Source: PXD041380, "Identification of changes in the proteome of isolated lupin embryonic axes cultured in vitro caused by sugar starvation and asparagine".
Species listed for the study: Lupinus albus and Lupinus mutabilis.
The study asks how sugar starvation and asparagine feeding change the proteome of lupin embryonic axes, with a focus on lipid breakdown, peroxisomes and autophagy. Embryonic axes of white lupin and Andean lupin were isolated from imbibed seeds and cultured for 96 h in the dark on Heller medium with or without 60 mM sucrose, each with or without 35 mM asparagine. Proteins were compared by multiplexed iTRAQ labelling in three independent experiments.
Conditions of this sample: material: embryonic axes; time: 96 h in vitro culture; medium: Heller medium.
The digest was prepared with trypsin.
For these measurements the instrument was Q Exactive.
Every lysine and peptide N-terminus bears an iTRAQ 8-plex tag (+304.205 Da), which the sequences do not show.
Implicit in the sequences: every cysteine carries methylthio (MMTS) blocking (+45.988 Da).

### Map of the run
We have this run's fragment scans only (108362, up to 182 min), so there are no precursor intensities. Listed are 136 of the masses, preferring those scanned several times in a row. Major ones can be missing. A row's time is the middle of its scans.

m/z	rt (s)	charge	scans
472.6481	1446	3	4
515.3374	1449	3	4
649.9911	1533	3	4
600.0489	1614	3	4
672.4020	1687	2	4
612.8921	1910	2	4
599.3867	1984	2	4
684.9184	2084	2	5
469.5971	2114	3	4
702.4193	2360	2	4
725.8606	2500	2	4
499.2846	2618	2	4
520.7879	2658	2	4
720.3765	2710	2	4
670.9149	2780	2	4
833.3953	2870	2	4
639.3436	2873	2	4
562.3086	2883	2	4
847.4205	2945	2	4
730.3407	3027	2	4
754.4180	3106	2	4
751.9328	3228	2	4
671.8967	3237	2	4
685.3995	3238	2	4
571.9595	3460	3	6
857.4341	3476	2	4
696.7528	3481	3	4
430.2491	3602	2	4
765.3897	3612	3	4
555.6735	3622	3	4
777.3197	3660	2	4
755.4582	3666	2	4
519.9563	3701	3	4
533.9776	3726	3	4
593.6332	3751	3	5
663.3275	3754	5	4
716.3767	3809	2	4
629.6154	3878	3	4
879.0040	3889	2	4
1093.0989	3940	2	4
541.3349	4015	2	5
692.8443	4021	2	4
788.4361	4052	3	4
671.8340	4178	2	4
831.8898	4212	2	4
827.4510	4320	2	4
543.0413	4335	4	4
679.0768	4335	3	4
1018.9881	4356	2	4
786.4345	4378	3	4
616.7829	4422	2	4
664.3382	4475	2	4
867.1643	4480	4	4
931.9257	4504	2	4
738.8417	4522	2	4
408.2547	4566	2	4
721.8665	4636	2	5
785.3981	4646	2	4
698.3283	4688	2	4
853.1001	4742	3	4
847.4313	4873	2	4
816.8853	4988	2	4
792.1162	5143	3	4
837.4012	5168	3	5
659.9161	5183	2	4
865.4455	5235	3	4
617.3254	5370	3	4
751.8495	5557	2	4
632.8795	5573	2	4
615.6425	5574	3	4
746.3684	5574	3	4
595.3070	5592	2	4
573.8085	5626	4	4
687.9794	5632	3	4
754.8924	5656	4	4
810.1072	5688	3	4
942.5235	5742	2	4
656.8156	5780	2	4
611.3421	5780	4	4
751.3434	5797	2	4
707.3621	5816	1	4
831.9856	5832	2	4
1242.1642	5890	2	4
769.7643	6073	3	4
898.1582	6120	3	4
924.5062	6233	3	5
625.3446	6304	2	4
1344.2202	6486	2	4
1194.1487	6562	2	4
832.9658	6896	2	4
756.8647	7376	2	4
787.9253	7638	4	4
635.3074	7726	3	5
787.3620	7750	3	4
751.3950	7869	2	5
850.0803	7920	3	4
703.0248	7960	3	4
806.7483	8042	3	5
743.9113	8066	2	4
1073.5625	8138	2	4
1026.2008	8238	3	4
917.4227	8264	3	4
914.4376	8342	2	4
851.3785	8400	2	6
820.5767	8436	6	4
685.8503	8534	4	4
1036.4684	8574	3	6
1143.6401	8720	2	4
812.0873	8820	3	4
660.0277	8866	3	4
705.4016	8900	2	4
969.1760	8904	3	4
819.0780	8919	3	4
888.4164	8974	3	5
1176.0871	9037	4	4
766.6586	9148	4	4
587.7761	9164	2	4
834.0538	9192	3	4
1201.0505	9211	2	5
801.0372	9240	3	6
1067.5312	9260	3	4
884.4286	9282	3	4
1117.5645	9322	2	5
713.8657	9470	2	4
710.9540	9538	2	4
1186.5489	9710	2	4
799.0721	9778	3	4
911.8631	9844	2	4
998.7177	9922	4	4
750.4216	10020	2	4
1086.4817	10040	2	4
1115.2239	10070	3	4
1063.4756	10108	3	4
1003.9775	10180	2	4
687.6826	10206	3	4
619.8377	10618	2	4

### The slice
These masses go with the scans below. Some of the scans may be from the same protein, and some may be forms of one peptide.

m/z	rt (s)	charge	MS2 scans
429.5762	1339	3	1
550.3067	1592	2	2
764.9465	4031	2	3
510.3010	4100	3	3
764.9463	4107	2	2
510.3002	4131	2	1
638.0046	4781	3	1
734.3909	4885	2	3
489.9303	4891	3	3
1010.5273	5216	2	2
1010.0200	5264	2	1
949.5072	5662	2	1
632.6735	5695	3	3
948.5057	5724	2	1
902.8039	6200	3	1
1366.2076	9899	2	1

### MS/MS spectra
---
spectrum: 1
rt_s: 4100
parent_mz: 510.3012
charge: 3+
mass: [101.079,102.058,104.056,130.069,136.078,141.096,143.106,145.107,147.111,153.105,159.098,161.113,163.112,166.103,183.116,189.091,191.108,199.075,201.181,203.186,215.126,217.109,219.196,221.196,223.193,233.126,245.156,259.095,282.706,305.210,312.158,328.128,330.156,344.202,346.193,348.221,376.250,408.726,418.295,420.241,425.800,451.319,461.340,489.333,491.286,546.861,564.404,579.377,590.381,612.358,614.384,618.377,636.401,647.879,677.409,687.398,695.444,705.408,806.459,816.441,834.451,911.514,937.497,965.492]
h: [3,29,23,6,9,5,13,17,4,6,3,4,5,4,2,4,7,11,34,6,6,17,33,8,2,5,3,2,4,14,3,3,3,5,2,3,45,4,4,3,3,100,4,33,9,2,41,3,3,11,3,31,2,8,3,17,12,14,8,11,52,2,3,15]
Peak labels: 282.71 -> y2(2+), 348.22 -> y3(2+), 376.25 -> b1, 451.32 -> y1, 461.34 -> a2, 489.33 -> b2, 564.40 -> y2, 590.38 -> a3, 618.38 -> b3, 687.40 -> b4-18, 695.44 -> y3, 705.41 -> b4, 806.46 -> a5, 816.44 -> b5-18, 834.45 -> b5, 911.51 -> y5, 937.50 -> a6, 965.49 -> b6
Proposed peptide: ALESEMLK (0.99)
Protein: Sucrose synthase (Lalb_Chr13g0299201, A0A6A5NIJ2, Lupinus albus)

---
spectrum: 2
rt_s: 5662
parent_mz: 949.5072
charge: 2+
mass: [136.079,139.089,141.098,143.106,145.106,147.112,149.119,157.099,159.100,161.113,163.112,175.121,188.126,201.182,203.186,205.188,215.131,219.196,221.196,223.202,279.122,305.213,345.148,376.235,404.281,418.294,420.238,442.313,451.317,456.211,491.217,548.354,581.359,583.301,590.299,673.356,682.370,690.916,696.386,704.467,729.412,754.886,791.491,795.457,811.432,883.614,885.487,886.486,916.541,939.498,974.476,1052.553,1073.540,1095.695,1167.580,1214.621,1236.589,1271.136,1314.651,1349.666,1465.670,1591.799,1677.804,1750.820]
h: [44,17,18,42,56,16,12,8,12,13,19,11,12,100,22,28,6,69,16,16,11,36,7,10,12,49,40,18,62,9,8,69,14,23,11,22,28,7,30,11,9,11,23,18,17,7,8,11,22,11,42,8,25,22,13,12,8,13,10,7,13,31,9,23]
Peak labels: 305.21 -> tag ion, 420.24 -> b1, 451.32 -> y1, 583.30 -> b2, 682.37 -> b3, 795.46 -> b4, 939.50 -> prec-18(2+), 1052.55 -> b6, 1167.58 -> b7, 1314.65 -> b8
Proposed peptide: DYVIQEDFMK at M+2 (0.99)
Protein: a variant or close relative of Putative proteasome endopeptidase complex (Lalb_Chr23g0266491, A0A6A5M308, Lupinus albus)

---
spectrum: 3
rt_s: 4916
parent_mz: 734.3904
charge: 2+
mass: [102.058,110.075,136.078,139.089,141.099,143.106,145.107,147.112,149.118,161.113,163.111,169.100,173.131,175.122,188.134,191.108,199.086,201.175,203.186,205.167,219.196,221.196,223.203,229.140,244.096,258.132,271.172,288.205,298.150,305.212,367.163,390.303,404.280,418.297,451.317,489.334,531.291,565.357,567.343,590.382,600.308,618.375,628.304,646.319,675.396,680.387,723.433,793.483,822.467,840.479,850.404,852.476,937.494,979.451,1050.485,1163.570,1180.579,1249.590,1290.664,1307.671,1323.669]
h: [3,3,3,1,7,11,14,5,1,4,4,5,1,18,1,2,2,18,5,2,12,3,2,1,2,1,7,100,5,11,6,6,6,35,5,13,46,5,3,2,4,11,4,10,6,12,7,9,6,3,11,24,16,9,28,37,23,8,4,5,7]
Peak labels: 175.12 -> y1, 271.17 -> y2-17, 288.21 -> y2, 305.21 -> tag ion, 390.30 -> a1, 418.30 -> b1, 489.33 -> b2, 531.29 -> y5, 590.38 -> a3, 618.38 -> b3, 628.30 -> y6-18, 646.32 -> y6, 675.40 -> b4, 822.47 -> b5, 850.40 -> y8, 937.49 -> b6, 979.45 -> y9, 1050.49 -> y10, 1180.58 -> b9
Proposed peptide: LAEGFN[Deamidated]GADLR (0.99)
Protein: Putative proteasome endopeptidase complex (Lalb_Chr23g0266491, A0A6A5M308, Lupinus albus)

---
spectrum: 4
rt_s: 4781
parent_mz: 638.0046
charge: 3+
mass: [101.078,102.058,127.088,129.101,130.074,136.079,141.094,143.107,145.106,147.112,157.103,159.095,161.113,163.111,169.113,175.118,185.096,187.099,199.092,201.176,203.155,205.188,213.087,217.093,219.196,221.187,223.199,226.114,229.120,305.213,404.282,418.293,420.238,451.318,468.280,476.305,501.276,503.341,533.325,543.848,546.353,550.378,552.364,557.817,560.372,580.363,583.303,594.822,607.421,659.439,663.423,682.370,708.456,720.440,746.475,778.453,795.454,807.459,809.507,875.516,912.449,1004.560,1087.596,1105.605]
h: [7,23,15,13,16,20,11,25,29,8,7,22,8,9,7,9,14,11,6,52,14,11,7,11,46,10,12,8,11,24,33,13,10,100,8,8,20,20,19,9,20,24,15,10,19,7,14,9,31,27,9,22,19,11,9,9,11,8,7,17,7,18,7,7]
Peak labels: 305.21 -> tag ion, 420.24 -> b1, 451.32 -> y1, 583.30 -> b2, 682.37 -> b3, 795.45 -> b4
Proposed peptide: DYVIQEDFM[Oxidation]K (0.98)
Protein: a variant or close relative of Putative proteasome endopeptidase complex (Lalb_Chr23g0266491, A0A6A5M308, Lupinus albus)

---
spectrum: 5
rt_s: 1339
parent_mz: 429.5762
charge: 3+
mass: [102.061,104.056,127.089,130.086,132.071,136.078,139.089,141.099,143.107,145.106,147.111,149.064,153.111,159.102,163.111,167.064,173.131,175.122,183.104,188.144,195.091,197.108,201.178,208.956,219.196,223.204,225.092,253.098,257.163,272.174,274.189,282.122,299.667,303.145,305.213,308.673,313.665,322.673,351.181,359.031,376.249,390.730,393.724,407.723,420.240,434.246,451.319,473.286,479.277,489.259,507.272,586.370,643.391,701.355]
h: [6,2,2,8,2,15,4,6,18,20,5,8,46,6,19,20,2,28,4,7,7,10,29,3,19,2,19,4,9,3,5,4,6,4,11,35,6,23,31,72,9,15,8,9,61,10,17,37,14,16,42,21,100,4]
Peak labels: 175.12 -> y1, 195.09 -> int(HG), 257.16 -> y2-17, 274.19 -> y2, 282.12 -> int(SHG), 305.21 -> tag ion, 313.67 -> b3-18(2+), 322.67 -> b3(2+), 351.18 -> b4(2+), 390.73 -> y7(2+), 407.72 -> b5(2+), 420.24 -> b1, 434.25 -> y8(2+), 473.29 -> y4, 479.28 -> a2, 489.26 -> b2-18, 507.27 -> b2, 586.37 -> y5, 643.39 -> y6, 701.36 -> b4
Proposed peptide: DSHGIAQVR (0.99)
Protein: 40S ribosomal protein S13 (Lalb_Chr05g0225421, A0A6A4QL86, Lupinus albus)

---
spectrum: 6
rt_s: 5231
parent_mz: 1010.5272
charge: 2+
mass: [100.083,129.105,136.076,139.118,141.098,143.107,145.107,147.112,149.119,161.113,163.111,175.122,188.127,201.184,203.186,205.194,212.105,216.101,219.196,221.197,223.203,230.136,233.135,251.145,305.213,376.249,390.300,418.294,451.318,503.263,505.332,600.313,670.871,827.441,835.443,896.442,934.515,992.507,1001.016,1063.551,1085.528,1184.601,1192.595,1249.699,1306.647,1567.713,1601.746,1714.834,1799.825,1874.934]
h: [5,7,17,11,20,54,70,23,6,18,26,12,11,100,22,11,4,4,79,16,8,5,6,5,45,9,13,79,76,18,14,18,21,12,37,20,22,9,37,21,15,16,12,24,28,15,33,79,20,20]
Peak labels: 305.21 -> tag ion, 390.30 -> a1, 418.29 -> b1, 451.32 -> y1, 505.33 -> b2, 600.31 -> y2, 827.44 -> y4, 835.44 -> b5, 934.52 -> b6, 1001.02 -> prec-18(2+), 1063.55 -> b7, 1085.53 -> y6, 1184.60 -> y7, 1192.60 -> b8, 1306.65 -> b9, 1601.75 -> y11
Proposed peptide: ISSQDVEENICK at M+1 (0.99)
Protein: 40S ribosomal protein S13 (Lalb_Chr05g0225421, A0A6A4QL86, Lupinus albus)

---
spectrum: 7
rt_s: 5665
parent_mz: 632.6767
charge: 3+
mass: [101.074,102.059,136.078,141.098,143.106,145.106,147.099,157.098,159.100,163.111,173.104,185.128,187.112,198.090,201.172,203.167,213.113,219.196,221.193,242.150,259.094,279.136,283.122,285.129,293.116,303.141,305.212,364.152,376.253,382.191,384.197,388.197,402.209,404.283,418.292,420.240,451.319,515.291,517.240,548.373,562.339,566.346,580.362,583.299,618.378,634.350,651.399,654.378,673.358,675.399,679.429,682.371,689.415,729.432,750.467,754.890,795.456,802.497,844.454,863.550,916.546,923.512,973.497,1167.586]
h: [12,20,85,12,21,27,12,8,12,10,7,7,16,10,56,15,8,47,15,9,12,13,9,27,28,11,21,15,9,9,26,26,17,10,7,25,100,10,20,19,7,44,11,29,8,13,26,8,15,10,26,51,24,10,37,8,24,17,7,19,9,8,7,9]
Compared with scan 4, the neutral mass is about 15.98 Da lighter. The peaks in common include scan 4's b1, b2, b3, b4 and y1.
Peak labels: 136.08 -> imm(Y), 305.21 -> tag ion, 420.24 -> b1, 451.32 -> y1, 583.30 -> b2, 654.38 -> a3, 682.37 -> b3, 729.43 -> y3, 795.46 -> b4, 844.45 -> y4, 923.51 -> b5, 973.50 -> y5, 1167.59 -> b7
Proposed peptide: DYVIQEDFMK (0.90)
Protein: a variant or close relative of Putative proteasome endopeptidase complex (Lalb_Chr23g0266491, A0A6A5M308, Lupinus albus)

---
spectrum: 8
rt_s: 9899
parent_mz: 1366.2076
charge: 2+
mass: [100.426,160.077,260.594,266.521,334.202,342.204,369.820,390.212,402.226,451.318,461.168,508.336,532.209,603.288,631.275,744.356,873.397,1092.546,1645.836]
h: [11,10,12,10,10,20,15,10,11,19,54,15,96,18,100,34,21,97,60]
Peak labels: none
Proposed peptide: not identified

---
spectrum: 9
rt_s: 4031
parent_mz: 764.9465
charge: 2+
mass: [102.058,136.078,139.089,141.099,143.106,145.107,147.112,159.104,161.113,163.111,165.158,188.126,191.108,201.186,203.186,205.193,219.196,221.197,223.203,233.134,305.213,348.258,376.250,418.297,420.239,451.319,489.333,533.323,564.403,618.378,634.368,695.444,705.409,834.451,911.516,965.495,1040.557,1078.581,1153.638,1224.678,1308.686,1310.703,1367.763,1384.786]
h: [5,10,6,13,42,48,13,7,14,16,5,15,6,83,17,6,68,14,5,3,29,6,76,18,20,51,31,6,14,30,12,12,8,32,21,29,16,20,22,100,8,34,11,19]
The same neutral mass as scan 1, in a different charge state. Recurring here: scan 1's b3, b4, b5, b6, y1, y2, y3 and y5.
Peak labels: 305.21 -> tag ion, 348.26 -> a1, 376.25 -> b1, 451.32 -> y1, 489.33 -> b2, 564.40 -> y2, 618.38 -> b3, 695.44 -> y3, 705.41 -> b4, 834.45 -> b5, 911.52 -> y5, 965.50 -> b6, 1040.56 -> y6, 1078.58 -> b7, 1153.64 -> y7
Proposed peptide: ALESEMLK (0.99)
Protein: Sucrose synthase (Lalb_Chr13g0299201, A0A6A5NIJ2, Lupinus albus)

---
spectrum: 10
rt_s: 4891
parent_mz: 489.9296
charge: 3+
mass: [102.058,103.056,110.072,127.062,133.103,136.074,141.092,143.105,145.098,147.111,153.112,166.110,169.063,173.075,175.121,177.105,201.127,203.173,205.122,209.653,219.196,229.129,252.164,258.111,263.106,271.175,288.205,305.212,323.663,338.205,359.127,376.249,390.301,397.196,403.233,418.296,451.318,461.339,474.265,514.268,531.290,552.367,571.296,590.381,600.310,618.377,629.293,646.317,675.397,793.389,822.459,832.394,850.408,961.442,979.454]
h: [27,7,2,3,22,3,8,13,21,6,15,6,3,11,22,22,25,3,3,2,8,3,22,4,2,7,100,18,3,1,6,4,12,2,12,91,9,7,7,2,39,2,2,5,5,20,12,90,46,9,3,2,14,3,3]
The same neutral mass as scan 3, at another charge and at about the same time. Recurring here: scan 3's b4, b5, y1, y2, y5, y6, y8 and y9.
Peak labels: 175.12 -> y1, 258.11 -> int(AEG), 263.11 -> int(FN[Deamidated]), 271.18 -> y2-17, 288.21 -> y2, 305.21 -> tag ion, 323.66 -> y6(2+), 390.30 -> a1, 397.20 -> y7(2+), 403.23 -> y3, 418.30 -> b1, 461.34 -> a2, 474.27 -> y4, 514.27 -> y5-17, 531.29 -> y5, 590.38 -> a3, 618.38 -> b3, 629.29 -> y6-17, 646.32 -> y6, 675.40 -> b4, 793.39 -> y7, 822.46 -> b5, 832.39 -> y8-18, 850.41 -> y8, 961.44 -> y9-18, 979.45 -> y9
Proposed peptide: LAEGFN[Deamidated]GADLR (0.99)
Protein: Putative proteasome endopeptidase complex (Lalb_Chr23g0266491, A0A6A5M308, Lupinus albus)

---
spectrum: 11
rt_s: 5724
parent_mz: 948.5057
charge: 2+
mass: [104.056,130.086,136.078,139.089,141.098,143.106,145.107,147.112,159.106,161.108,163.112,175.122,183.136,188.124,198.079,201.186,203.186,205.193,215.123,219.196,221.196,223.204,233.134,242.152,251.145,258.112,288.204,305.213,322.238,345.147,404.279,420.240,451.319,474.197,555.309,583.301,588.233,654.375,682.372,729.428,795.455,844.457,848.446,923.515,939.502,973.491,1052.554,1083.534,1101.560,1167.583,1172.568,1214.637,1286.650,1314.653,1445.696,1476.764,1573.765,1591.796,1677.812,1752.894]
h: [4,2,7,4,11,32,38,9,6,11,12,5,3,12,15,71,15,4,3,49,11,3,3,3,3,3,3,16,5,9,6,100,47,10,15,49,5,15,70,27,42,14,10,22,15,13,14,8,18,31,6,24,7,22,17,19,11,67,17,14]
Same neutral mass as scan 7, in a different charge state. The peaks in common include that scan's b3, b4, b5, b7, y1, y3, y4 and y5.
Peak labels: 136.08 -> imm(Y), 242.15 -> int(IQ), 305.21 -> tag ion, 420.24 -> b1, 451.32 -> y1, 555.31 -> a2, 583.30 -> b2, 654.38 -> a3, 682.37 -> b3, 729.43 -> y3, 795.46 -> b4, 844.46 -> y4, 923.52 -> b5, 939.50 -> prec-18(2+), 973.49 -> y5, 1052.55 -> b6, 1083.53 -> y6-18, 1101.56 -> y6, 1167.58 -> b7, 1214.64 -> y7, 1286.65 -> a8, 1314.65 -> b8, 1445.70 -> b9, 1476.76 -> y9
Proposed peptide: DYVIQEDFMK (0.99)
Protein: a variant or close relative of Putative proteasome endopeptidase complex (Lalb_Chr23g0266491, A0A6A5M308, Lupinus albus)

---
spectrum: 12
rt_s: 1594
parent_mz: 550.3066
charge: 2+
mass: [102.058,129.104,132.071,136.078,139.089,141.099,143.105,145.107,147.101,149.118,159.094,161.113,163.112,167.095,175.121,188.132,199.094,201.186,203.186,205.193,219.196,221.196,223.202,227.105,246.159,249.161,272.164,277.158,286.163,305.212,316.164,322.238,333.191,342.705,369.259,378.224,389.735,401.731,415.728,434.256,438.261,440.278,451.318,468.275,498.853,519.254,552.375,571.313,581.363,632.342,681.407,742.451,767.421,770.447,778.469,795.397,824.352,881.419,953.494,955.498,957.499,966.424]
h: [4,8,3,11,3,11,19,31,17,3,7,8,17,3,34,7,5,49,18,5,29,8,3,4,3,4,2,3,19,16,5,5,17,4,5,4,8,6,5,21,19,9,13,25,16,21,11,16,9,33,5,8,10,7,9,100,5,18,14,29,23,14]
Peak labels: 136.08 -> imm(Y), 175.12 -> y1, 246.16 -> y2, 305.21 -> tag ion, 316.16 -> y3-17, 333.19 -> y3, 440.28 -> a1, 468.28 -> b1, 519.25 -> y5, 581.36 -> b2, 632.34 -> y6, 767.42 -> b4
Proposed peptide: YIGESAR (0.95)
Protein: Putative proteasome endopeptidase complex (Lalb_Chr23g0266491, A0A6A5M308, Lupinus albus)

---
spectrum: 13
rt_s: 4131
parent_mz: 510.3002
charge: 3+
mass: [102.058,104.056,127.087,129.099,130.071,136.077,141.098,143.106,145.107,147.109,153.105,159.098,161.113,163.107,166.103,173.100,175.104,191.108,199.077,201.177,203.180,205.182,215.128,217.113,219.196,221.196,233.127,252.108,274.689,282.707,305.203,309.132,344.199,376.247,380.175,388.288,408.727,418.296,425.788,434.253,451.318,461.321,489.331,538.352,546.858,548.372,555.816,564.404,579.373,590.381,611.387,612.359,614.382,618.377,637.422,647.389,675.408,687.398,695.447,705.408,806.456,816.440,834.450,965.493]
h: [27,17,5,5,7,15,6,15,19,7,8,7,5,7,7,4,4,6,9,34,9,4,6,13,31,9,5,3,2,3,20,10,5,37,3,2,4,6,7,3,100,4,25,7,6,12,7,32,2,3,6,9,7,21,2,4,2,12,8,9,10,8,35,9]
The same neutral mass as scan 9, at another charge, but 2 min later. The peaks in common include that scan's b2, b3, b4, b5, b6, y1, y2 and y3.
Peak labels: 282.71 -> y2(2+), 376.25 -> b1, 451.32 -> y1, 489.33 -> b2, 564.40 -> y2, 590.38 -> a3, 618.38 -> b3, 687.40 -> b4-18, 695.45 -> y3, 705.41 -> b4, 806.46 -> a5, 816.44 -> b5-18, 834.45 -> b5, 965.49 -> b6
Proposed peptide: ALESEMLK (0.99)
Protein: Sucrose synthase (Lalb_Chr13g0299201, A0A6A5NIJ2, Lupinus albus)

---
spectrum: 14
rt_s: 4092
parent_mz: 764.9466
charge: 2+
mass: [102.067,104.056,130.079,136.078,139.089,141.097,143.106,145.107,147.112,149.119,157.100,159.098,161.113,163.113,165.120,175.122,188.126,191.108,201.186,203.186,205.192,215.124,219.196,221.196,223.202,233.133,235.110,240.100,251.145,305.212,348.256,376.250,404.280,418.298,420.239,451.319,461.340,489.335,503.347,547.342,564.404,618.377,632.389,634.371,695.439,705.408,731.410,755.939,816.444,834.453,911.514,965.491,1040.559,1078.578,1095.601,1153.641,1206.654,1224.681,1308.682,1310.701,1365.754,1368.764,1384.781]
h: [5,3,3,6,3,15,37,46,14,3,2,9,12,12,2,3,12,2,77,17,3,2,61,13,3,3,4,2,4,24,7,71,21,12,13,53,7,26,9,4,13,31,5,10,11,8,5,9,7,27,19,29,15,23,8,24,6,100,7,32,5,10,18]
Same neutral mass as scan 13, at another charge. The peaks in common include scan 13's b2, b3, b4, b5, b6, y1, y2 and y3.
Peak labels: 305.21 -> tag ion, 348.26 -> a1, 376.25 -> b1, 451.32 -> y1, 461.34 -> a2, 489.34 -> b2, 564.40 -> y2, 618.38 -> b3, 695.44 -> y3, 705.41 -> b4, 755.94 -> prec-18(2+), 816.44 -> b5-18, 834.45 -> b5, 911.51 -> y5, 965.49 -> b6, 1040.56 -> y6, 1078.58 -> b7, 1153.64 -> y7
Proposed peptide: ALESEMLK (0.99)
Protein: Sucrose synthase (Lalb_Chr13g0299201, A0A6A5NIJ2, Lupinus albus)

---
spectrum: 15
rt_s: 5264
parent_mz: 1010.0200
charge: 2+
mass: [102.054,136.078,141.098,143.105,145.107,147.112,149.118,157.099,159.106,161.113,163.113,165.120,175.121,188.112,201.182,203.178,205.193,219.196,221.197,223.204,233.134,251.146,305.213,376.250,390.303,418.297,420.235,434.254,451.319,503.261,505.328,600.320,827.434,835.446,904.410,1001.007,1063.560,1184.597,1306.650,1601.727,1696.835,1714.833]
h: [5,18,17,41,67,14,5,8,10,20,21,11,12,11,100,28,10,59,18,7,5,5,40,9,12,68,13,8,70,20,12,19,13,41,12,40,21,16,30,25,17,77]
Peak labels: 102.05 -> imm(E), 305.21 -> tag ion, 390.30 -> a1, 418.30 -> b1, 451.32 -> y1, 505.33 -> b2, 600.32 -> y2, 827.43 -> y4, 835.45 -> b5, 1001.01 -> prec-18(2+), 1063.56 -> b7, 1184.60 -> y7, 1306.65 -> b9
Proposed peptide: ISSQDVEENICK (0.99)
Protein: 40S ribosomal protein S13 (Lalb_Chr05g0225421, A0A6A4QL86, Lupinus albus)

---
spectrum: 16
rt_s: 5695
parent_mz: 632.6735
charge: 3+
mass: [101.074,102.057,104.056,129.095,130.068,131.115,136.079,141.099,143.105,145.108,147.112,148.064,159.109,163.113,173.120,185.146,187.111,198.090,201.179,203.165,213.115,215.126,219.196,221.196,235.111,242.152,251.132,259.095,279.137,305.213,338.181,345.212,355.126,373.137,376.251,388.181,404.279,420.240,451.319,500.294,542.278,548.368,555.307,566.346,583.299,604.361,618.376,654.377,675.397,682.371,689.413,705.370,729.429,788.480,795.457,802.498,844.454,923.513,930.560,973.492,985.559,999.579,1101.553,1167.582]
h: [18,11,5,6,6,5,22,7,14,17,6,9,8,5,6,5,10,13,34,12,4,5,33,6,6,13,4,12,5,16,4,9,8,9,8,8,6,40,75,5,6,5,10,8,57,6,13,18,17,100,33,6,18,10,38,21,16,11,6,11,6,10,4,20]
The same neutral mass as scan 11, at another charge and at about the same time. The peaks in common include that scan's b4, b5, b7, y1, y3, y4, y5 and y6.
Peak labels: 242.15 -> int(IQ), 305.21 -> tag ion, 355.13 -> int(QED-18), 373.14 -> int(QED), 420.24 -> b1, 451.32 -> y1, 542.28 -> y6-18(2+), 555.31 -> a2, 583.30 -> b2, 654.38 -> a3, 682.37 -> b3, 729.43 -> y3, 795.46 -> b4, 844.45 -> y4, 923.51 -> b5, 973.49 -> y5, 1101.55 -> y6, 1167.58 -> b7
Proposed peptide: DYVIQEDFMK (0.99)
Protein: a variant or close relative of Putative proteasome endopeptidase complex (Lalb_Chr23g0266491, A0A6A5M308, Lupinus albus)

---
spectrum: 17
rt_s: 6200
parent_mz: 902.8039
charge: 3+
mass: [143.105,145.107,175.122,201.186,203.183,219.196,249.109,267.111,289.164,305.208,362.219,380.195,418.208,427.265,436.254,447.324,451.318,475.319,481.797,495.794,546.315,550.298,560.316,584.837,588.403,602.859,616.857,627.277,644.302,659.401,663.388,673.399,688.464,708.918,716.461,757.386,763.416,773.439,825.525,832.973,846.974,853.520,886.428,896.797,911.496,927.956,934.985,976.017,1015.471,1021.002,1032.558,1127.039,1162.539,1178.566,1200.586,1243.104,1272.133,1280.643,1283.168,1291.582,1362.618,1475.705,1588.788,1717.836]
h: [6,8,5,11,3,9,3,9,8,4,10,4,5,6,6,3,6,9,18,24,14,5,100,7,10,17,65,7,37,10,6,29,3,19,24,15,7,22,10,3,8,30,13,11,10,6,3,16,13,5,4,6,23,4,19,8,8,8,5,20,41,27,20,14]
Peak labels: 175.12 -> y1, 289.16 -> y2, 418.21 -> y3, 427.27 -> b5(2+), 447.32 -> a2, 475.32 -> b2, 495.79 -> b6(2+), 588.40 -> b3, 627.28 -> y5-17, 644.30 -> y5, 688.46 -> a4, 716.46 -> b4, 757.39 -> y6, 825.53 -> a5, 853.52 -> b5, 886.43 -> y7, 1015.47 -> y8, 1162.54 -> y9, 1291.58 -> y10, 1362.62 -> y11, 1475.71 -> y12, 1588.79 -> y13
Proposed peptide: GLLQHHQIIAEFEEIPEENR (0.90)
Protein: Sucrose synthase (Lalb_Chr13g0299201, A0A6A5NIJ2, Lupinus albus)

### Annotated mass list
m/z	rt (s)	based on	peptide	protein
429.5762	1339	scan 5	DSHGIAQVR	40S ribosomal protein S13 (A0A6A4QL86)
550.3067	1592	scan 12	YIGESAR	Putative proteasome endopeptidase complex (A0A6A5M308)
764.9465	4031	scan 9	ALESEMLK	Sucrose synthase (A0A6A5NIJ2)
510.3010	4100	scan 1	ALESEMLK	Sucrose synthase (A0A6A5NIJ2)
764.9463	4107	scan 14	ALESEMLK	Sucrose synthase (A0A6A5NIJ2)
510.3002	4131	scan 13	ALESEMLK	Sucrose synthase (A0A6A5NIJ2)
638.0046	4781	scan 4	DYVIQEDFM[Oxidation]K	a variant or close relative of Putative proteasome endopeptidase complex (A0A6A5M308)
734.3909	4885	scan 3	LAEGFN[Deamidated]GADLR	Putative proteasome endopeptidase complex (A0A6A5M308)
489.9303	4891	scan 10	LAEGFN[Deamidated]GADLR	Putative proteasome endopeptidase complex (A0A6A5M308)
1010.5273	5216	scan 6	ISSQDVEENICK at M+1	40S ribosomal protein S13 (A0A6A4QL86)
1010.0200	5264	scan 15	ISSQDVEENICK	40S ribosomal protein S13 (A0A6A4QL86)
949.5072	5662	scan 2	DYVIQEDFMK at M+2	a variant or close relative of Putative proteasome endopeptidase complex (A0A6A5M308)
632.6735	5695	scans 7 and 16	DYVIQEDFMK	a variant or close relative of Putative proteasome endopeptidase complex (A0A6A5M308)
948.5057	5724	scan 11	DYVIQEDFMK	a variant or close relative of Putative proteasome endopeptidase complex (A0A6A5M308)
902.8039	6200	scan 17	GLLQHHQIIAEFEEIPEENR	Sucrose synthase (A0A6A5NIJ2)
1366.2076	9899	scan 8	no label	-

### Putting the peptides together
- Scans 1, 9, 13, 14 and 17: 2 peptides of Sucrose synthase (Lalb_Chr13g0299201, A0A6A5NIJ2, Lupinus albus). These scans cover residues 40-59 and 312-319 of its 806 residues.
- Scans 2, 3, 4, 7, 10, 11, 12 and 16: 3 peptides of Putative proteasome endopeptidase complex (Lalb_Chr23g0266491, A0A6A5M308, Lupinus albus) or of its close relatives.
- Scans 5, 6 and 15: 2 peptides of 40S ribosomal protein S13 (Lalb_Chr05g0225421, A0A6A4QL86, Lupinus albus). These scans cover residues 28-39 and 56-64 of its 151 residues.